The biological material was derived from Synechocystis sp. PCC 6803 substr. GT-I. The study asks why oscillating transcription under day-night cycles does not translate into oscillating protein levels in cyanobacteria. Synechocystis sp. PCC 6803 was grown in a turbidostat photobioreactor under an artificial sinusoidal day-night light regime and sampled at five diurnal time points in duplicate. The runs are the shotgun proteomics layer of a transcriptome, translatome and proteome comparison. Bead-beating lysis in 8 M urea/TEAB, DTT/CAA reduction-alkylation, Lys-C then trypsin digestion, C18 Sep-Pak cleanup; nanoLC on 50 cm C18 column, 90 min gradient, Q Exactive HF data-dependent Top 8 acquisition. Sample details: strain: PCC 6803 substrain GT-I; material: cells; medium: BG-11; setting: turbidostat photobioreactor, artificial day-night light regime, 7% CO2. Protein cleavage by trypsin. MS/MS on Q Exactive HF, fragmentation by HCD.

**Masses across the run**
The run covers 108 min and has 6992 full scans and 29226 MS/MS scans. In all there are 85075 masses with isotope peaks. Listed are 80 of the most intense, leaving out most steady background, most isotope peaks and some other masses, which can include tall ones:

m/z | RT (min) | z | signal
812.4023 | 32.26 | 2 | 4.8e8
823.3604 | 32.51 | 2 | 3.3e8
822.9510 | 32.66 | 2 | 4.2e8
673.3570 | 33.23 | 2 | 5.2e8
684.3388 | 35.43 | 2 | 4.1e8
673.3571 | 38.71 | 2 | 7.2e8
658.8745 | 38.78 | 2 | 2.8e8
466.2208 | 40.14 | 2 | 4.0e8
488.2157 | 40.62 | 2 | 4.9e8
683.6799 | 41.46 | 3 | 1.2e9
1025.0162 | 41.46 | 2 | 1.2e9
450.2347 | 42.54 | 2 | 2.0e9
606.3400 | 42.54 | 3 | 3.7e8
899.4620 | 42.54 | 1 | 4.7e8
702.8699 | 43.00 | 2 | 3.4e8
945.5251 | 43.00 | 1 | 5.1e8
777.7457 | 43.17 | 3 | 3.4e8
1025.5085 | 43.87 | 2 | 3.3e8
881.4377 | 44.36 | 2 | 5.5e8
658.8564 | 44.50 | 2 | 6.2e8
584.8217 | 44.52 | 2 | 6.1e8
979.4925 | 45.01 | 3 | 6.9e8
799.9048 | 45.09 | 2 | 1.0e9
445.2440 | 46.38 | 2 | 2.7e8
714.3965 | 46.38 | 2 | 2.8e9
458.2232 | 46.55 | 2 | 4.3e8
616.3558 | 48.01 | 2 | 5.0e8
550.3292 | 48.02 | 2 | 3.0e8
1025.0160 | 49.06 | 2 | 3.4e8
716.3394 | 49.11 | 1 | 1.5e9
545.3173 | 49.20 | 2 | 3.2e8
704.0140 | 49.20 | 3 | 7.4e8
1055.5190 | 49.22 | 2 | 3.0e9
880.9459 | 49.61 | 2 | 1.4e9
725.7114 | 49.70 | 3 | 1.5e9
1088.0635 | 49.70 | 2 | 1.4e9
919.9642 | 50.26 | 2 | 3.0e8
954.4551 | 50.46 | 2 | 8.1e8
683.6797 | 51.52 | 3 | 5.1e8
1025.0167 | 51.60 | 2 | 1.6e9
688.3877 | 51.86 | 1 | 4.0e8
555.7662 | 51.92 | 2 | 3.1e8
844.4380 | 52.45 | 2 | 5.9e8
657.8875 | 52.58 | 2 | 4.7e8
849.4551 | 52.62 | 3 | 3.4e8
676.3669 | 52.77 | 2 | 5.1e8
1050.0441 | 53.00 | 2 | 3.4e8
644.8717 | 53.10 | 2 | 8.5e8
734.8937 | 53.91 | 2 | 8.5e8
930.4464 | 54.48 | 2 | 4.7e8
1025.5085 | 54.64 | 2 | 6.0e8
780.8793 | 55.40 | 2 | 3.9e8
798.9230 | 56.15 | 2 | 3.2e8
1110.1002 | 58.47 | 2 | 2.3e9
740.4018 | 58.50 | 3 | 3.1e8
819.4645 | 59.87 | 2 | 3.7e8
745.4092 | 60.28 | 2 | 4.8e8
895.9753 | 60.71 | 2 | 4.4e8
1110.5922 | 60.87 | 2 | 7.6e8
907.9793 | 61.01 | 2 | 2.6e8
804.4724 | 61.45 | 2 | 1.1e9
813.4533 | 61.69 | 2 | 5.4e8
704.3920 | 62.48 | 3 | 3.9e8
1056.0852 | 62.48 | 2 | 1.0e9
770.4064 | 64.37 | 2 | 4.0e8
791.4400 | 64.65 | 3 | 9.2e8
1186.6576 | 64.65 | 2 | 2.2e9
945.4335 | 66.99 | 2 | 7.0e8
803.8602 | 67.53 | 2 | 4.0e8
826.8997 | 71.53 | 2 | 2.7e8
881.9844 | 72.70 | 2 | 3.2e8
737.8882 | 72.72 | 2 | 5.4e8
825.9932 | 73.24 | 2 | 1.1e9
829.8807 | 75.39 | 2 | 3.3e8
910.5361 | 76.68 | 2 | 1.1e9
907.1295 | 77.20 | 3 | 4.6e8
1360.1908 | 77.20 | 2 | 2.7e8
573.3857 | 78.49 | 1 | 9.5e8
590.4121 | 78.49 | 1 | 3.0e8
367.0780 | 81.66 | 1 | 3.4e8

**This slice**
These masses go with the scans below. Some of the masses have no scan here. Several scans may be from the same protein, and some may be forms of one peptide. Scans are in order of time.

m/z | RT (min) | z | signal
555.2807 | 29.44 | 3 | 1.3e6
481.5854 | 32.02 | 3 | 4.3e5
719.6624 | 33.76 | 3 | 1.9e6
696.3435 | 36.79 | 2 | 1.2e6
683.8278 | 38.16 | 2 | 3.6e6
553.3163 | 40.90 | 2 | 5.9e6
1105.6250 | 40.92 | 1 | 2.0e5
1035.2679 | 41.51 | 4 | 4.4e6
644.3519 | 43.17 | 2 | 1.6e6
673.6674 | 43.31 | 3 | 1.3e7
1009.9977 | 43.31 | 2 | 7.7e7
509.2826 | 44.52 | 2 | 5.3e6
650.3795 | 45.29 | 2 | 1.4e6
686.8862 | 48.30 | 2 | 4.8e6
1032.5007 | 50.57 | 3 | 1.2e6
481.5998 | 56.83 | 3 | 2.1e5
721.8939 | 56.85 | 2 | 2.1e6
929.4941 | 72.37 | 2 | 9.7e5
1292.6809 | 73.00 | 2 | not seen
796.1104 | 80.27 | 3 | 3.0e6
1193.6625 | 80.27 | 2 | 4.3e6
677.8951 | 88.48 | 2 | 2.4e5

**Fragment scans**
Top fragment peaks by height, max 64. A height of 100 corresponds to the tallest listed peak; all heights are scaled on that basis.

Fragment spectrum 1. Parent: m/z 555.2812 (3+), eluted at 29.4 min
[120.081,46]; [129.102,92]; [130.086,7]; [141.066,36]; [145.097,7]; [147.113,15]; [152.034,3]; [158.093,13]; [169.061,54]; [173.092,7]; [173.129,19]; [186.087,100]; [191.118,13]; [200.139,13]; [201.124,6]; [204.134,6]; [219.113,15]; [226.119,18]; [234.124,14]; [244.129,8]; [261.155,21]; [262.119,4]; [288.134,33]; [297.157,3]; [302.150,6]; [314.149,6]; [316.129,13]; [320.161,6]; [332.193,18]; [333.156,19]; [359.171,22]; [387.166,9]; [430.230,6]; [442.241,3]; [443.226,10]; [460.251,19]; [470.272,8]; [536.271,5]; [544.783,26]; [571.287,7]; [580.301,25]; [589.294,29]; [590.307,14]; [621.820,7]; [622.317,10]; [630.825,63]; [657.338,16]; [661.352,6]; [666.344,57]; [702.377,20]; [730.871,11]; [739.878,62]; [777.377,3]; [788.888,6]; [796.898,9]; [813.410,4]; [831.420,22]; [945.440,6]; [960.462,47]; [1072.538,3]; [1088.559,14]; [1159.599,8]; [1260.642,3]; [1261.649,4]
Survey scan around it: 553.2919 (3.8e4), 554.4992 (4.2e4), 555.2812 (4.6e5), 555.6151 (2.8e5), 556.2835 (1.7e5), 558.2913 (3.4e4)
Possible peptides:
* ANFATAKEELEQANK (prob. 99%)
From: Aldehyde decarbonylase (sll0208, Q55688)
Ion assignments:
- 120.081: Imm-F
- 129.102: y1-H2O
- 130.086: y1-NH3
- 145.097: int. AT-CO
- 147.113: y1
- 158.093: a2
- 169.061: b2-NH3
- 173.092: int. AT
- 186.087: b2
- 191.118: int. FA-CO
- 200.139: int. AK
- 219.113: int. FA
- 234.124: int. NF-CO
- 244.129: y2-NH3
- 261.155: y2
- 262.119: int. NF
- 302.150: int. FAT-H2O
- 316.129: b3-NH3
- 320.161: int. FAT
- 332.193: y3
- 333.156: b3
- 387.166: b4-NH3
- 430.230: int. TAKE
- 442.241: y4-H2O
- 443.226: y4-NH3
- 460.251: y4
- 536.271: y9-NH3^2
- 544.783: y9^2
- 571.287: y5-H2O
- 580.301: y10^2
- 589.294: y5
- 621.820: y11-H2O^2
- 622.317: y11-NH3^2
- 630.825: y11^2
- 657.338: y12-H2O^2
- 666.344: y12^2
- 702.377: y6
- 730.871: y13-H2O^2
- 739.878: y13^2
- 796.898: y14^2
- 813.410: y7-H2O
- 831.420: y7
- 945.440: b9-NH3
- 960.462: y8
- 1088.559: y9
- 1159.599: y10
- 1260.642: y11
- 1261.649: y11+i

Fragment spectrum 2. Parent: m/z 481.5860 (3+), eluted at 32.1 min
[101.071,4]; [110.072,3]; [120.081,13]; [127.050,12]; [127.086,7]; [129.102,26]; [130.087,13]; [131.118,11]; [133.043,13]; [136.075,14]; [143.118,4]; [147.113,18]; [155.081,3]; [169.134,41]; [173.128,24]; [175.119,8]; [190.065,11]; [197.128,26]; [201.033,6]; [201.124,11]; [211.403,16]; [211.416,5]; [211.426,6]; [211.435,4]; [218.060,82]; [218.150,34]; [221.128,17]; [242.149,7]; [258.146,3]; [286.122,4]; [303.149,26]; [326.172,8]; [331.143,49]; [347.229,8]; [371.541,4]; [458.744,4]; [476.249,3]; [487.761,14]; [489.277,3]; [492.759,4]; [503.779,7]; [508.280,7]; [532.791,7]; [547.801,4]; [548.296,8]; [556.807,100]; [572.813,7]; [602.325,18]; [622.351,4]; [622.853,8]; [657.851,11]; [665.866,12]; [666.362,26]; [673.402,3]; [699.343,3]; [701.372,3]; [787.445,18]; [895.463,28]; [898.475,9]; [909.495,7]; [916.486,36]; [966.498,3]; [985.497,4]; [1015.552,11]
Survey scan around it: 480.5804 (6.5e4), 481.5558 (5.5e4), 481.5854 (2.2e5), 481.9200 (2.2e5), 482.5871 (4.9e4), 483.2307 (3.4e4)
Possible peptides:
* C[Carbamidomethyl]GIPVENAIRDAK (prob. 99%)
From: Chaperone protein DnaK2 (dnaK2, P22358)
Ion assignments:
- 129.102: y1-H2O
- 130.087: y1-NH3
- 133.043: a1
- 147.113: y1
- 169.134: int. PV-CO
- 190.065: a2
- 197.128: int. PV
- 201.124: y2-NH3
- 218.060: b2
- 218.150: y2
- 303.149: a3
- 326.172: int. PVE
- 331.143: b3
- 371.541: y10^3
- 458.744: y8^2
- 489.277: y4
- 508.280: y9^2
- 547.801: y10-H2O^2
- 548.296: y10-NH3^2
- 556.807: y10^2
- 673.402: y6
- 787.445: y7
- 898.475: y8-H2O
- 916.486: y8
- 1015.552: y9

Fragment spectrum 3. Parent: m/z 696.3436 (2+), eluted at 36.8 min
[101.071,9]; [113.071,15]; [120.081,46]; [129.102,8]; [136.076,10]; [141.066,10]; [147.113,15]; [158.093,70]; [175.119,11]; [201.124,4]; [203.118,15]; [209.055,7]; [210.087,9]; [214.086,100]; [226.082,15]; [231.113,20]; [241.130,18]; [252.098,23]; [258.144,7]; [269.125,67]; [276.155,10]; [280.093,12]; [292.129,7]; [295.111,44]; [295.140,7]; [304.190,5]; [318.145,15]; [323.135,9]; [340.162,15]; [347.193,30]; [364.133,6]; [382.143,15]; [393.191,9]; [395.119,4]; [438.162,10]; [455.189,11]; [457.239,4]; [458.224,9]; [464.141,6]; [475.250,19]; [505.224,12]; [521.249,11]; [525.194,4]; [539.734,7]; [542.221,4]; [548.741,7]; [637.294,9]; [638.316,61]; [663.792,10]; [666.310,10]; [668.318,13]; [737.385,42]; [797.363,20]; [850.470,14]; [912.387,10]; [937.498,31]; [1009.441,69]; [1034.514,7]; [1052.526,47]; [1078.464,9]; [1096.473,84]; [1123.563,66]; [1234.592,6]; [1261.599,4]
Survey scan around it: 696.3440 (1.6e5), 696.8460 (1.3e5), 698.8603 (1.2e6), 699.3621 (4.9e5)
Possible peptides:
* [Delta:H(2)C(2)]-NQADSLVYQAEK (prob. 65%)
* anything else (prob. 35%)
From: Chaperone protein DnaK2 (dnaK2, P22358), if the peptide is right
Ion assignments:
- 101.071: Imm-Q
- 113.071: a1
- 129.102: y1-H2O
- 136.076: Imm-Y
- 141.066: b1
- 147.113: y1
- 201.124: int. SL
- 241.130: a2
- 252.098: b2-NH3
- 258.144: y2-H2O
- 269.125: b2
- 276.155: y2
- 292.129: int. YQ
- 323.135: b3-NH3
- 340.162: b3
- 347.193: y3
- 438.162: b4-NH3
- 455.189: b4
- 457.239: y4-H2O
- 458.224: y4-NH3
- 475.250: y4
- 525.194: b5-NH3
- 542.221: b5
- 637.294: b6-H2O
- 638.316: y5
- 737.385: y6
- 850.470: y7
- 937.498: y8
- 1034.514: y9-H2O
- 1052.526: y9
- 1123.563: y10
- 1234.592: y11-NH3

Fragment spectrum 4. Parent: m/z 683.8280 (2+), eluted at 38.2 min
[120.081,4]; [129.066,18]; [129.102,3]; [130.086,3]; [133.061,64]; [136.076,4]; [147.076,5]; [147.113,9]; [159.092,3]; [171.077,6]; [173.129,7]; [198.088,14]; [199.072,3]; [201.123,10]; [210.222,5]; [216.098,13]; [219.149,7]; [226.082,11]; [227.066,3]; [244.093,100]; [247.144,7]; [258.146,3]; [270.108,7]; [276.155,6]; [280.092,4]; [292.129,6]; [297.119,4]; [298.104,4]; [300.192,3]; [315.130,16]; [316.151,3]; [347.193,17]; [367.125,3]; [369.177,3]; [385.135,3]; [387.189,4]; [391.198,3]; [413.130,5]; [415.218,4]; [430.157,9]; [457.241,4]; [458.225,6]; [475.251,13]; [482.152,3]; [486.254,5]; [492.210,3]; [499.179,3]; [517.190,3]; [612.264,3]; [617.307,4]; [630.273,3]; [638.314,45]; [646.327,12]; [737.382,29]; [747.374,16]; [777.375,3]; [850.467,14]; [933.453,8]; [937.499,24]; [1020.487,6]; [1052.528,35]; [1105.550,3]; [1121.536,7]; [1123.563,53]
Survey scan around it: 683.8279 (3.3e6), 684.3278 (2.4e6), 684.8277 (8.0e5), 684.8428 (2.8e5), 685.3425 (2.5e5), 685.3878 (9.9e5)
Possible peptides:
* N[Deamidated]QADSLVYQAEK (prob. 85%)
* NQ[Deamidated]ADSLVYQAEK (prob. 15%)
From: Chaperone protein DnaK2 (dnaK2, P22358)
Ion assignments, taking the likeliest candidate:
- 129.102: y1-H2O
- 130.086: y1-NH3
- 136.076: Imm-Y
- 147.113: y1
- 173.129: int. SL-CO
- 201.123: int. SL
- 216.098: a2
- 226.082: b2-H2O
- 227.066: b2-NH3
- 244.093: b2
- 258.146: y2-H2O
- 276.155: y2
- 292.129: int. YQ
- 297.119: b3-H2O
- 298.104: b3-NH3
- 300.192: int. SLV
- 315.130: b3
- 316.151: int. DSL
- 347.193: y3
- 387.189: int. ADSL
- 391.198: int. VYQ
- 413.130: b4-NH3
- 415.218: int. DSLV
- 430.157: b4
- 457.241: y4-H2O
- 458.225: y4-NH3
- 475.251: y4
- 492.210: int. YQAE
- 499.179: b5-H2O
- 517.190: b5
- 612.264: b6-H2O
- 617.307: y11-H2O^2
- 630.273: b6
- 638.314: y5
- 737.382: y6
- 850.467: y7
- 937.499: y8
- 1052.528: y9
- 1105.550: y10-H2O
- 1123.563: y10

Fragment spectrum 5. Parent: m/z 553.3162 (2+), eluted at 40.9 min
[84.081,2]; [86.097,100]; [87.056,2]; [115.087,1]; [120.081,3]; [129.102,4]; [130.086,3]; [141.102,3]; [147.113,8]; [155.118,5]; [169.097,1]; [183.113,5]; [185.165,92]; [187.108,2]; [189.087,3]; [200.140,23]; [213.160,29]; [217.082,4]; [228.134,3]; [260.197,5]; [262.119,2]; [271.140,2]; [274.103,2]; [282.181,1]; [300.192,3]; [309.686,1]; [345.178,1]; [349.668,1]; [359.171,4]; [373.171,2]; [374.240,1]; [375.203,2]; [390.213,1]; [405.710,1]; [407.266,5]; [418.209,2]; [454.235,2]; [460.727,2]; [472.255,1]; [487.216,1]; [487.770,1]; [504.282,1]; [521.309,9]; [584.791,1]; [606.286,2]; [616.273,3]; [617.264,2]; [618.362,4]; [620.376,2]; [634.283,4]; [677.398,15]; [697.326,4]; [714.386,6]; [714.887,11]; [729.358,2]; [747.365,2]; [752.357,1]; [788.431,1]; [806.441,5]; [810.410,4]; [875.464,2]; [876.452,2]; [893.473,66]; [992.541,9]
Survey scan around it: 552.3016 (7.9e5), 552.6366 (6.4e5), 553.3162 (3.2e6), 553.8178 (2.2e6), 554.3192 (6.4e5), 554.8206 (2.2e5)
Possible peptides:
* IVSEGVNFLK (prob. 99%)
From: Probable ATP-dependent transporter slr0075 (slr0075, Q55791)
Ion assignments:
- 84.081: Imm-K-NH3
- 86.097: Imm-L/I
- 87.056: Imm-N
- 120.081: Imm-F
- 129.102: y1-H2O
- 130.086: y1-NH3
- 147.113: y1
- 169.097: int. VS-H2O
- 185.165: a2
- 187.108: int. VS
- 189.087: int. SE-CO
- 213.160: b2
- 217.082: int. SE
- 260.197: y2
- 262.119: int. NF
- 271.140: int. GVN
- 274.103: int. SEG
- 282.181: b3-H2O
- 300.192: b3
- 373.171: int. VSEG
- 375.203: int. NFL
- 407.266: y3
- 418.209: int. GVNF
- 487.770: y9-H2O^2
- 504.282: y4-NH3
- 521.309: y4
- 620.376: y5
- 677.398: y6
- 788.431: y7-H2O
- 806.441: y7
- 875.464: y8-H2O
- 876.452: y8-NH3
- 893.473: y8
- 992.541: y9

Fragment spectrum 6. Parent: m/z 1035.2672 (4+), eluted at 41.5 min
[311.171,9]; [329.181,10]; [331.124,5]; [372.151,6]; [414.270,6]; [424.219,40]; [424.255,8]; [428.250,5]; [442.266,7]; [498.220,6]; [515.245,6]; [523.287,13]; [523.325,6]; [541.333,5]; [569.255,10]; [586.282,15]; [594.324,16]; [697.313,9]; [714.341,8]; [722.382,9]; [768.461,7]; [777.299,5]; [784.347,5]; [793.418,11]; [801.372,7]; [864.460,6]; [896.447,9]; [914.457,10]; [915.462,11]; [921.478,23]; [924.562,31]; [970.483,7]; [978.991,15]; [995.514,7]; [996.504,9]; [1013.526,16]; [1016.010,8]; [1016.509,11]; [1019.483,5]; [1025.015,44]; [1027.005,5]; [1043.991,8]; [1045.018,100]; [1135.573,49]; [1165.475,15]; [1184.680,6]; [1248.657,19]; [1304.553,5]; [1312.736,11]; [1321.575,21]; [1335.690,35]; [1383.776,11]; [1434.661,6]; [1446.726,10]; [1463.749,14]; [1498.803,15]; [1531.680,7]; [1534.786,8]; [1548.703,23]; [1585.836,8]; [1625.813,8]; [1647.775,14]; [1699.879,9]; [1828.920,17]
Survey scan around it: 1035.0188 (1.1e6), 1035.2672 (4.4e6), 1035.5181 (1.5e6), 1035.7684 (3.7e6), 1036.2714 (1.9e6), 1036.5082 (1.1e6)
Possible peptides: not identified

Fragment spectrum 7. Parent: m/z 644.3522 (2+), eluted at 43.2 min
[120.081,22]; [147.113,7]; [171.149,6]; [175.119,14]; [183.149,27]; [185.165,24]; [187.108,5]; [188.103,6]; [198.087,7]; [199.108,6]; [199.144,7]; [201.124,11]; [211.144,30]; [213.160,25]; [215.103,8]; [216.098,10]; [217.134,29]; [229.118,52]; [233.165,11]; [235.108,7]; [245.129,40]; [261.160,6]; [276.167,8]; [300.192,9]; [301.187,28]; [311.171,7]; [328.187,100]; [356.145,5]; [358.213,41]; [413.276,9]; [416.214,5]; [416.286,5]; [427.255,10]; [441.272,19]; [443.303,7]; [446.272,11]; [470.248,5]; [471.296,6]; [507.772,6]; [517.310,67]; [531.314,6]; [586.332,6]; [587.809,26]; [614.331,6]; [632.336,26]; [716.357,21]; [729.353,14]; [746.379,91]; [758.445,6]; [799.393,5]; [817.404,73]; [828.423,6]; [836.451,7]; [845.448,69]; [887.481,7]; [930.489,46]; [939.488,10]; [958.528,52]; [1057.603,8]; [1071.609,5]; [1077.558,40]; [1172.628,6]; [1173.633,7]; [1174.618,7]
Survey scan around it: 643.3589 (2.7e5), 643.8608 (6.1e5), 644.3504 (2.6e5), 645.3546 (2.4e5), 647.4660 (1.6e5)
Possible peptides:
* LPFITATQDGPK (prob. 99%)
From: Chaperone protein DnaK2 (dnaK2, P22358)
Ion assignments:
- 120.081: Imm-F
- 147.113: y1
- 183.149: a2
- 211.144: b2
- 301.187: y3
- 358.213: b3
- 416.214: y4
- 443.303: a4
- 471.296: b4
- 587.809: y11^2
- 716.357: y7
- 799.393: y8-H2O
- 817.404: y8
- 930.489: y9
- 1077.558: y10
- 1174.618: y11

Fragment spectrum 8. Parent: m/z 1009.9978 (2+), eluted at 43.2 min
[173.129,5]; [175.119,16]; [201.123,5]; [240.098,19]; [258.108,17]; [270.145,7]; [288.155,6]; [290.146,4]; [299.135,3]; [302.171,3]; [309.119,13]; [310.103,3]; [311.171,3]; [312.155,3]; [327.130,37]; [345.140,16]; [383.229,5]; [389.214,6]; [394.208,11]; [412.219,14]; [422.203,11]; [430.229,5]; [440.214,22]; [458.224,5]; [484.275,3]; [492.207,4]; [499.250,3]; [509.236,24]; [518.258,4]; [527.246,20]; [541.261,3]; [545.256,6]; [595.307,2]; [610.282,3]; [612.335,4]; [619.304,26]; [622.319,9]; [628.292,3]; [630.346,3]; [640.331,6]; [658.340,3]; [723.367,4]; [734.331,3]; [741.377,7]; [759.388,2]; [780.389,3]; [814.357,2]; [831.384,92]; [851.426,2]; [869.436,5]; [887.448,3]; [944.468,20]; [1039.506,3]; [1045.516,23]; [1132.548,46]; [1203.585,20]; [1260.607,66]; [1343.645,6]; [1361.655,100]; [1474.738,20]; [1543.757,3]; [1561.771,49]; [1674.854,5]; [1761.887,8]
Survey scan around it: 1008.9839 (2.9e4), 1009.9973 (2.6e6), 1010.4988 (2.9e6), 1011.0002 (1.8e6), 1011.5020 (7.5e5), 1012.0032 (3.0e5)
Possible peptides:
* EQSISITGASTLPDTEVDR (prob. 99%)
From: Chaperone protein DnaK2 (dnaK2, P22358)
Ion assignments:
- 173.129: int. SI-CO
- 175.119: y1
- 201.123: int. SI
- 240.098: b2-H2O
- 258.108: b2
- 270.145: int. SIS-H2O
- 288.155: int. SIS
- 290.146: y2
- 302.171: int. SIT
- 327.130: b3-H2O
- 345.140: b3
- 389.214: y3
- 430.229: a4
- 440.214: b4-H2O
- 458.224: b4
- 518.258: y4
- 527.246: b5-H2O
- 545.256: b5
- 619.304: y5
- 630.346: a6
- 640.331: b6-H2O
- 658.340: b6
- 734.331: y6
- 741.377: b7-H2O
- 759.388: b7
- 814.357: y7-NH3
- 831.384: y7
- 869.436: b9-H2O
- 887.448: b9
- 944.468: y8
- 1045.516: y9
- 1132.548: y10
- 1203.585: y11
- 1260.607: y12
- 1343.645: y13-H2O
- 1361.655: y13
- 1474.738: y14
- 1543.757: y15-H2O
- 1561.771: y15
- 1674.854: y16
- 1761.887: y17

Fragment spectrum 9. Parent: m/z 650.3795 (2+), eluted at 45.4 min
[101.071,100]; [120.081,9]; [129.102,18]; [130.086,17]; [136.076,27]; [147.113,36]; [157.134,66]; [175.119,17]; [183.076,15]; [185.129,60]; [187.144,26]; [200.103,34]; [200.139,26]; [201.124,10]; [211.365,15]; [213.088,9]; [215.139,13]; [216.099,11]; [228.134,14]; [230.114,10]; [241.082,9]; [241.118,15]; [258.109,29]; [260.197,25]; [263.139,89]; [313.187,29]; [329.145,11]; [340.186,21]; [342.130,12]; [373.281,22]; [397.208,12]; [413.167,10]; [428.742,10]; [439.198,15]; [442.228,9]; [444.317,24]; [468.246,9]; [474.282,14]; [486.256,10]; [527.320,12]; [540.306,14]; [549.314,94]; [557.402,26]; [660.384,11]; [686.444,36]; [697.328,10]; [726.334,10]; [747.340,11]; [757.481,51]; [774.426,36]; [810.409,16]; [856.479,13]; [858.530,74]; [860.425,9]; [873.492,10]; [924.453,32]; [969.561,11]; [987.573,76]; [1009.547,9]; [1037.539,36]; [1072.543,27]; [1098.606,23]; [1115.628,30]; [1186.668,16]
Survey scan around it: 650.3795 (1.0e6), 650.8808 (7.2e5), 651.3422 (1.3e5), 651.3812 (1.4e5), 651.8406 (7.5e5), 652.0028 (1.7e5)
Possible peptides:
* LAQETAELALLK (prob. 99%)
From: Formyltetrahydrofolate deformylase (purU, Q55135)
Ion assignments:
- 101.071: Imm-Q
- 129.102: y1-H2O
- 130.086: y1-NH3
- 147.113: y1
- 157.134: a2
- 185.129: b2
- 200.103: int. AQ
- 230.114: int. QE-CO
- 258.109: int. QE
- 260.197: y2
- 313.187: b3
- 329.145: int. AQE
- 373.281: y3
- 442.228: b4
- 444.317: y4
- 549.314: y10-H2O^2
- 557.402: y5
- 686.444: y6
- 726.334: b7-NH3
- 757.481: y7
- 858.530: y8
- 969.561: y9-H2O
- 987.573: y9
- 1098.606: y10-NH3
- 1115.628: y10
- 1186.668: y11

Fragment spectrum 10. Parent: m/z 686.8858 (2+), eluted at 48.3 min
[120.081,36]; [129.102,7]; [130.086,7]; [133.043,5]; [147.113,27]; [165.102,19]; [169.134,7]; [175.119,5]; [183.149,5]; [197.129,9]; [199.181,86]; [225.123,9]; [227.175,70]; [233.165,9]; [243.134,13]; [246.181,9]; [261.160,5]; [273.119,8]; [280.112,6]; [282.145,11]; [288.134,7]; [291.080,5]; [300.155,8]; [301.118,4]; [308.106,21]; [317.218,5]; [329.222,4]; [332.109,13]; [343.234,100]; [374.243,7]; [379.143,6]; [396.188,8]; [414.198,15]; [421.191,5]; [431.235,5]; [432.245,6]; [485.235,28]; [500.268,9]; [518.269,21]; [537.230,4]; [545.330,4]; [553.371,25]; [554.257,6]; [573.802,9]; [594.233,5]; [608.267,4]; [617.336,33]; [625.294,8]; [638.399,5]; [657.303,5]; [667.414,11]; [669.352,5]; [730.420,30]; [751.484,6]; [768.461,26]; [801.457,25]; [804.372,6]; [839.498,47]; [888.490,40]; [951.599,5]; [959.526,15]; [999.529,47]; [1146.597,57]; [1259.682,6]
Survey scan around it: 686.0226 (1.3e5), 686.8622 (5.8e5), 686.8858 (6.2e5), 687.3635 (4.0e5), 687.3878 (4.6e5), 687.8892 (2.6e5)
Possible peptides:
* ILFC[Carbamidomethyl]ATNPIPVK (prob. 99%)
From: 4-hydroxy-tetrahydrodipicolinate synthase (dapA, Q55513)
Ion assignments:
- 120.081: Imm-F
- 129.102: y1-H2O
- 130.086: y1-NH3
- 133.043: Imm-C(cam)
- 147.113: y1
- 169.134: int. PV-CO
- 197.129: int. PV
- 199.181: a2
- 227.175: b2
- 233.165: int. LF-CO
- 246.181: y2
- 261.160: int. LF
- 280.112: int. FC[Carbamidomethyl]-CO
- 308.106: int. FC[Carbamidomethyl]
- 343.234: y3
- 374.243: b3
- 379.143: int. FC[Carbamidomethyl]A
- 421.191: int. LFC[Carbamidomethyl]
- 500.268: y9^2
- 553.371: y5
- 573.802: y10^2
- 667.414: y6
- 768.461: y7
- 839.498: y8
- 999.529: y9
- 1146.597: y10
- 1259.682: y11

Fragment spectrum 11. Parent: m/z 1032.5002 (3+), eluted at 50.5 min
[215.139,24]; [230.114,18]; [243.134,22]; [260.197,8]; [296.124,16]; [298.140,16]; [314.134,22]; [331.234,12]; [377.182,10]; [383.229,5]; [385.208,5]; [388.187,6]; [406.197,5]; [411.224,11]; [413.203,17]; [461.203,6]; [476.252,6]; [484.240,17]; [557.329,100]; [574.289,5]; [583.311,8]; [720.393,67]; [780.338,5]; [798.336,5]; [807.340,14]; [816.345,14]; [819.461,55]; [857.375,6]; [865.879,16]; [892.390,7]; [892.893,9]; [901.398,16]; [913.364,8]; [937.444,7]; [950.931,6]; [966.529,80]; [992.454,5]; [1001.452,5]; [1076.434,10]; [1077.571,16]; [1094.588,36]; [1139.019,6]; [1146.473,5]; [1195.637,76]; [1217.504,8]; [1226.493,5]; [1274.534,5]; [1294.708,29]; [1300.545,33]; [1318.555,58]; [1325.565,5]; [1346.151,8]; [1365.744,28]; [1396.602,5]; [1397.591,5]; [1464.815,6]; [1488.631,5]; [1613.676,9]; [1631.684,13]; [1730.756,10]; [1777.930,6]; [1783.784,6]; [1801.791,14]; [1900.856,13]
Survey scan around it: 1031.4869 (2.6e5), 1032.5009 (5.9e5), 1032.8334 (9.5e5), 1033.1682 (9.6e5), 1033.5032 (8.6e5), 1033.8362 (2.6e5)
Possible peptides:
* ELYSDQEGSHATPSEVAVTQFVYPEAIK (prob. 99%)
From: Sll0596 protein (sll0596, Q55852)
Ion assignments:
- 215.139: a2
- 230.114: int. TQ
- 243.134: b2
- 260.197: y2
- 296.124: int. PSE-H2O
- 298.140: int. PEA
- 314.134: int. PSE
- 331.234: y3
- 377.182: int. TQF
- 388.187: b3-H2O
- 406.197: b3
- 411.224: int. PEAI
- 413.203: int. PSEV
- 461.203: int. YPEA
- 476.252: int. VTQF
- 484.240: int. PSEVA
- 557.329: y5
- 583.311: int. PSEVAV
- 720.393: y6
- 807.340: b15-H2O^2
- 816.345: b15^2
- 819.461: y7
- 865.879: b16^2
- 892.390: b17-H2O^2
- 892.893: b17-H2O^2+i
- 901.398: b17^2
- 950.931: b18^2
- 966.529: y8
- 992.454: b19-H2O^2
- 1001.452: b19^2
- 1077.571: y9-NH3
- 1094.588: y9
- 1139.019: b21^2
- 1146.473: b10
- 1195.637: y10
- 1217.504: b11
- 1294.708: y11
- 1300.545: b12-H2O
- 1318.555: b12
- 1365.744: y12
- 1397.591: b13-H2O
- 1464.815: y13
- 1613.676: b15-H2O
- 1631.684: b15
- 1730.756: b16
- 1777.930: y16
- 1783.784: b17-H2O
- 1801.791: b17
- 1900.856: b18

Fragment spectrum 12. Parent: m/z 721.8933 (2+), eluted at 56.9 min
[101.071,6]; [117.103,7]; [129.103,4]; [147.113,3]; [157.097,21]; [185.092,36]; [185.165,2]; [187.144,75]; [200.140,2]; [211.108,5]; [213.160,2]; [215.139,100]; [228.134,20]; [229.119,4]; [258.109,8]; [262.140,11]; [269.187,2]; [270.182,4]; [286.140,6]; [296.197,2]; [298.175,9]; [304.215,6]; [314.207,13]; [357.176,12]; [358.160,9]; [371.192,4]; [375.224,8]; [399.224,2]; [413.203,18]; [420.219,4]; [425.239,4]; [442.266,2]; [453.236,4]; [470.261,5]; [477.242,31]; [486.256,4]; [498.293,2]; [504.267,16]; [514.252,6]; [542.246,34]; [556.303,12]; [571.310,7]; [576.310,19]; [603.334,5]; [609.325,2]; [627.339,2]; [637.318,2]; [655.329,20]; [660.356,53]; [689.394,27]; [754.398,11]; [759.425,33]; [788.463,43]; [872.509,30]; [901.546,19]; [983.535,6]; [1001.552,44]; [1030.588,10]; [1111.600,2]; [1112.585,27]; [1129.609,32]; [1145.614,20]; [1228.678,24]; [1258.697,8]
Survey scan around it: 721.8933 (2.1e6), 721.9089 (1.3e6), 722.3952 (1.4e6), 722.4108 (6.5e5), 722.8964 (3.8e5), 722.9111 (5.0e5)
Possible peptides:
* [Delta:H(2)C(2)]-SALDEIVLVGGSTR (prob. 85%)
* anything else (prob. 15%)
From: Chaperone protein DnaK2 (dnaK2, P22358)
Ion assignments:
- 157.097: a2
- 185.092: b2
- 270.182: a3
- 298.175: b3
- 358.160: int. LDE
- 413.203: b4
- 420.219: y4
- 477.242: y5
- 514.252: a5
- 542.246: b5
- 576.310: y6
- 627.339: a6
- 637.318: b6-H2O
- 655.329: b6
- 689.394: y7
- 754.398: b7
- 788.463: y8
- 901.546: y9
- 1030.588: y10
- 1145.614: y11
- 1258.697: y12

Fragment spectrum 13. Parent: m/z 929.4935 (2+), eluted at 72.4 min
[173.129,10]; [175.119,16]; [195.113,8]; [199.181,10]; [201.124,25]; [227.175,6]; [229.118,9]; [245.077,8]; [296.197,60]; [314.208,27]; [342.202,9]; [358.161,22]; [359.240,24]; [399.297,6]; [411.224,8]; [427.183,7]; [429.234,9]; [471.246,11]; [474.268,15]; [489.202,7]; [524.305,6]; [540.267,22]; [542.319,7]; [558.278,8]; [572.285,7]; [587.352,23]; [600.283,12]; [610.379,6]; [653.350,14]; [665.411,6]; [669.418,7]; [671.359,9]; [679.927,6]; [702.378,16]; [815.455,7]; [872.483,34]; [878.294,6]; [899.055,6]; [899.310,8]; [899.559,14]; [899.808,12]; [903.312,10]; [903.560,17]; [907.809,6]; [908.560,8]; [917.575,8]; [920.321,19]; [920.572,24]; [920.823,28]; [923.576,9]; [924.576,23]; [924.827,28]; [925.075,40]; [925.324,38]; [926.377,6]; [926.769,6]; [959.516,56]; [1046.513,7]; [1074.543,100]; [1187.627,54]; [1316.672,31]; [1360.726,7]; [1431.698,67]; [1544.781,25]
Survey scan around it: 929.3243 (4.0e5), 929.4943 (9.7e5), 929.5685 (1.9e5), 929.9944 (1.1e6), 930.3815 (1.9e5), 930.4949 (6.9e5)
Possible peptides:
* LSILDEIDSGLDIDALR (prob. 99%)
From: Probable ATP-dependent transporter slr0075 (slr0075, Q55791)
Ion assignments:
- 173.129: a2
- 175.119: y1
- 199.181: int. IL-CO
- 201.124: b2
- 227.175: int. IL
- 229.118: int. LD
- 245.077: int. DE
- 296.197: b3-H2O
- 314.208: b3
- 342.202: int. ILD
- 358.161: int. LDE
- 359.240: y3
- 429.234: int. SILD
- 471.246: int. ILDE
- 474.268: y4
- 524.305: b5-H2O
- 542.319: b5
- 587.352: y5
- 653.350: b6-H2O
- 671.359: b6
- 702.378: y6
- 815.455: y7
- 872.483: y8
- 959.516: y9
- 1074.543: y10
- 1187.627: y11
- 1316.672: y12
- 1431.698: y13
- 1544.781: y14

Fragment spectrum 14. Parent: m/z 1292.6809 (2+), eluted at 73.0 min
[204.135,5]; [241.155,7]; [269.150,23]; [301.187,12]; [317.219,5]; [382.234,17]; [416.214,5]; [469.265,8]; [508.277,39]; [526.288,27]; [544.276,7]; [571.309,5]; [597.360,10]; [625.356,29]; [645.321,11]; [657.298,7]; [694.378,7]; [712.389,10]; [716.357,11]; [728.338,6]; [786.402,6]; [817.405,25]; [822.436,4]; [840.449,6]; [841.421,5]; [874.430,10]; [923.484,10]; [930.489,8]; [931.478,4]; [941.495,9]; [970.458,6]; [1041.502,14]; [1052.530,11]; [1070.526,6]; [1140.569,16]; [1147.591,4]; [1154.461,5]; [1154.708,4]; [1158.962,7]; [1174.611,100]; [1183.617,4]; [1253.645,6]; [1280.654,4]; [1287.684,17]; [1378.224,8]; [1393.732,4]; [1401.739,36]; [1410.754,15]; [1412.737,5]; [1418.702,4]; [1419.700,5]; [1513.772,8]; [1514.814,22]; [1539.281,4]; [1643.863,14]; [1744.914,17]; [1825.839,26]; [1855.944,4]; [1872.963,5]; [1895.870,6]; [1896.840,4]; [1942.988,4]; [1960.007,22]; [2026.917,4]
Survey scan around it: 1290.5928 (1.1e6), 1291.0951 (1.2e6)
Relative to scan 7, the neutral mass is about 1296.66 Da heavier. Shared peaks include scan 7's y3, y4, y7, y8, y9 and y11.
Possible peptides:
* [Delta:H(2)C(2)]-IELSGVSQTEINLPFITATQDGPK (prob. 90%)
From: Chaperone protein DnaK2 (dnaK2, P22358)
Ion assignments:
- 241.155: a2
- 269.150: b2
- 301.187: y3
- 382.234: b3
- 416.214: y4
- 469.265: b4
- 508.277: b5-H2O
- 526.288: b5
- 544.276: y5
- 597.360: a6
- 625.356: b6
- 645.321: y6
- 694.378: b7-H2O
- 712.389: b7
- 716.357: y7
- 817.405: y8
- 822.436: y15^2
- 840.449: b8
- 923.484: b9-H2O
- 930.489: y9
- 941.495: b9
- 1052.530: b10-H2O
- 1174.611: y11
- 1183.617: b11
- 1287.684: y12
- 1393.732: b13-NH3
- 1401.739: y13
- 1410.754: b13
- 1514.814: y14
- 1643.863: y15
- 1744.914: y16
- 1855.944: y17-NH3
- 1872.963: y17
- 1942.988: y18-NH3
- 1960.007: y18

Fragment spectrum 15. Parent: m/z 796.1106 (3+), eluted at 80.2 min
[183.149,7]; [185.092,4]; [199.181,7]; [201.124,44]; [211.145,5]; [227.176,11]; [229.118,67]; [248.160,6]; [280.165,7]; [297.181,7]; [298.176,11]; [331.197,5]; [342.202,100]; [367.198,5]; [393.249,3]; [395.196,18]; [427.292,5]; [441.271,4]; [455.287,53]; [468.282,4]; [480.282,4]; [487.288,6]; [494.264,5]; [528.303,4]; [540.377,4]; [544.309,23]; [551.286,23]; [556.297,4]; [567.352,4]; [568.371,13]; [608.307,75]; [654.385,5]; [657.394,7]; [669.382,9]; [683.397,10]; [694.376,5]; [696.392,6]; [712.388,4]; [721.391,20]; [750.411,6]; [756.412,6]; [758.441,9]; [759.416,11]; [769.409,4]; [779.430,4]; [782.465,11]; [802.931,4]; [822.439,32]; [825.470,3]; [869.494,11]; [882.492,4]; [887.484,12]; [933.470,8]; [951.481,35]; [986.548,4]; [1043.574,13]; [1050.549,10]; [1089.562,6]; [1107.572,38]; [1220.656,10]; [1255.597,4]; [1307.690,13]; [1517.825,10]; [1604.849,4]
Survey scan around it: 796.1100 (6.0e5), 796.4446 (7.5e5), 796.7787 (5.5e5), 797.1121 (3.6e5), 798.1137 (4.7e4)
Possible peptides:
* DILLLDVSPLSLGVETLGGVM[Oxidation]TK (prob. 99%)
From: Chaperone protein DnaK2 (dnaK2, P22358)
Ion assignments:
- 183.149: int. PL-CO
- 185.092: int. SP
- 199.181: int. IL-CO
- 201.124: a2
- 211.145: int. PL
- 227.176: int. IL
- 229.118: b2
- 248.160: y2
- 280.165: int. SPL-H2O
- 298.176: int. SPL
- 331.197: y3-CH4SO
- 342.202: b3
- 395.196: y3
- 427.292: a4
- 441.271: int. LLDV
- 455.287: b4
- 468.282: int. PLSLG
- 487.288: y5-CH4SO
- 494.264: y4
- 540.377: a5
- 544.309: y6-CH4SO
- 551.286: y5
- 567.352: int. PLSLGV
- 568.371: b5
- 608.307: y6
- 657.394: y7-CH4SO
- 683.397: b6
- 721.391: y7
- 750.411: y15-H2O^2
- 758.441: y8-CH4SO
- 759.416: y15^2
- 782.465: b7
- 802.931: y16^2
- 822.439: y8
- 869.494: b8
- 887.484: y9-CH4SO
- 933.470: y9-H2O
- 951.481: y9
- 986.548: y10-CH4SO
- 1043.574: y11-CH4SO
- 1050.549: y10
- 1089.562: y11-H2O
- 1107.572: y11
- 1220.656: y12
- 1307.690: y13
- 1517.825: y15
- 1604.849: y16

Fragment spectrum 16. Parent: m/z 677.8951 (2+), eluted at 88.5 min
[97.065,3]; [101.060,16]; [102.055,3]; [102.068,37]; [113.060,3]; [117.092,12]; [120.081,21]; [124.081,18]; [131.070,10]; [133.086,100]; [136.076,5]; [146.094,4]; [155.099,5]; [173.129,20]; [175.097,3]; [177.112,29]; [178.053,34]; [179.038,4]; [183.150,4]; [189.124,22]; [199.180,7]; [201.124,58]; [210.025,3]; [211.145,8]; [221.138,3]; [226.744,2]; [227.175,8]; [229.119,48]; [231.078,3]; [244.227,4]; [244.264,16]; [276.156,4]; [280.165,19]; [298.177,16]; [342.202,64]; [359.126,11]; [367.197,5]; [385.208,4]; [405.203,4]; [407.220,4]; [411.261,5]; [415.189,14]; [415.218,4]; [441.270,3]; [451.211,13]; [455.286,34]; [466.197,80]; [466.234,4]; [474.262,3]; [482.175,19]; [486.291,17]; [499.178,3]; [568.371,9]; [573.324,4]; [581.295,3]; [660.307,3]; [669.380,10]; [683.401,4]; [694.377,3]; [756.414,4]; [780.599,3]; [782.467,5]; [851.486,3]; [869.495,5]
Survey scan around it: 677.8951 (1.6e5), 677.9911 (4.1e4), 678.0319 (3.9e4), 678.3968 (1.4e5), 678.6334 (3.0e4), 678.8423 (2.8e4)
Compared with scan 15, this peptide measures about 1031.53 Da lighter. Shared peaks include scan 15's b2, b3, b4, b5, b6, b7 and b8. Shifted by that mass: that scan's y12 to 189.124 (y2 here), y13 to 276.156 (y3 here), y15 to 486.291 (y5 here), y16 to 573.324 (y6 here).
Possible peptides:
* DILLLDVSPLSLG (prob. 99%)
From: Chaperone protein DnaK2 (dnaK2, P22358)
Ion assignments:
- 189.124: y2
- 201.124: a2
- 229.119: b2
- 276.156: y3
- 280.165: int. SPL-H2O
- 298.177: int. SPL
- 342.202: b3
- 385.208: int. SPLS
- 411.261: int. PLSL
- 415.218: int. LDVS
- 441.270: int. LLDV
- 455.286: b4
- 486.291: y5
- 568.371: b5
- 573.324: y6
- 669.380: precursor-NH3^2
- 683.401: b6
- 782.467: b7
- 851.486: b8-H2O
- 869.495: b8

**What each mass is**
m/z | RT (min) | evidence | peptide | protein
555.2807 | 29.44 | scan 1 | ANFATAKEELEQANK | sll0208
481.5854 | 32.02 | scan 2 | C[Carbamidomethyl]GIPVENAIRDAK | dnaK2
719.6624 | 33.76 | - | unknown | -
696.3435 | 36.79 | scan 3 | [Delta:H(2)C(2)]-NQADSLVYQAEK (uncertain) | dnaK2, if the peptide is right
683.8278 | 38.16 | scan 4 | N[Deamidated]QADSLVYQAEK (site uncertain) | dnaK2
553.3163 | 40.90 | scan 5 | IVSEGVNFLK | slr0075
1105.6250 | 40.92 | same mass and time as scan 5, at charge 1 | IVSEGVNFLK | slr0075
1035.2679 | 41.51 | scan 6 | unknown | -
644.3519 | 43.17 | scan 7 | LPFITATQDGPK | dnaK2
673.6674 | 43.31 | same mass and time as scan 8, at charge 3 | EQSISITGASTLPDTEVDR | dnaK2
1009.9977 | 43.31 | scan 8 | EQSISITGASTLPDTEVDR | dnaK2
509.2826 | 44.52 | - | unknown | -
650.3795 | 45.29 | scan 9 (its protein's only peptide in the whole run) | LAQETAELALLK | purU (rests on one peptide)
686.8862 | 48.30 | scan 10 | ILFC[Carbamidomethyl]ATNPIPVK | dapA
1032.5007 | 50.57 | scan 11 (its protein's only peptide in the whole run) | ELYSDQEGSHATPSEVAVTQFVYPEAIK | Sll0596 protein (Q55852) (rests on one peptide)
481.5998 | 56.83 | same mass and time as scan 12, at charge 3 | [Delta:H(2)C(2)]-SALDEIVLVGGSTR | dnaK2
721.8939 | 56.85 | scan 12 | [Delta:H(2)C(2)]-SALDEIVLVGGSTR | dnaK2
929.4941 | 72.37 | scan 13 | LSILDEIDSGLDIDALR | slr0075
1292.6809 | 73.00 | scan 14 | [Delta:H(2)C(2)]-IELSGVSQTEINLPFITATQDGPK | dnaK2
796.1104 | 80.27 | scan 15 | DILLLDVSPLSLGVETLGGVM[Oxidation]TK | dnaK2
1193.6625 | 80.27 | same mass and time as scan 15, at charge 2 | DILLLDVSPLSLGVETLGGVM[Oxidation]TK | dnaK2
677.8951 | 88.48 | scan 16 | DILLLDVSPLSLG | dnaK2

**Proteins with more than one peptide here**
- Scans 2, 4, 7, 8, 12, 14, 15 and 16: 8 peptides of Chaperone protein DnaK2 (dnaK2, P22358). These scans cover residues 266-289, 311-323, 327-340, 383-405, 491-509 and 532-543 of its 636 residues. Scan 3 may belong here too.
- Scans 5 and 13: 2 peptides of Probable ATP-dependent transporter slr0075 (slr0075, Q55791). These scans cover residues 170-196 of its 256 residues.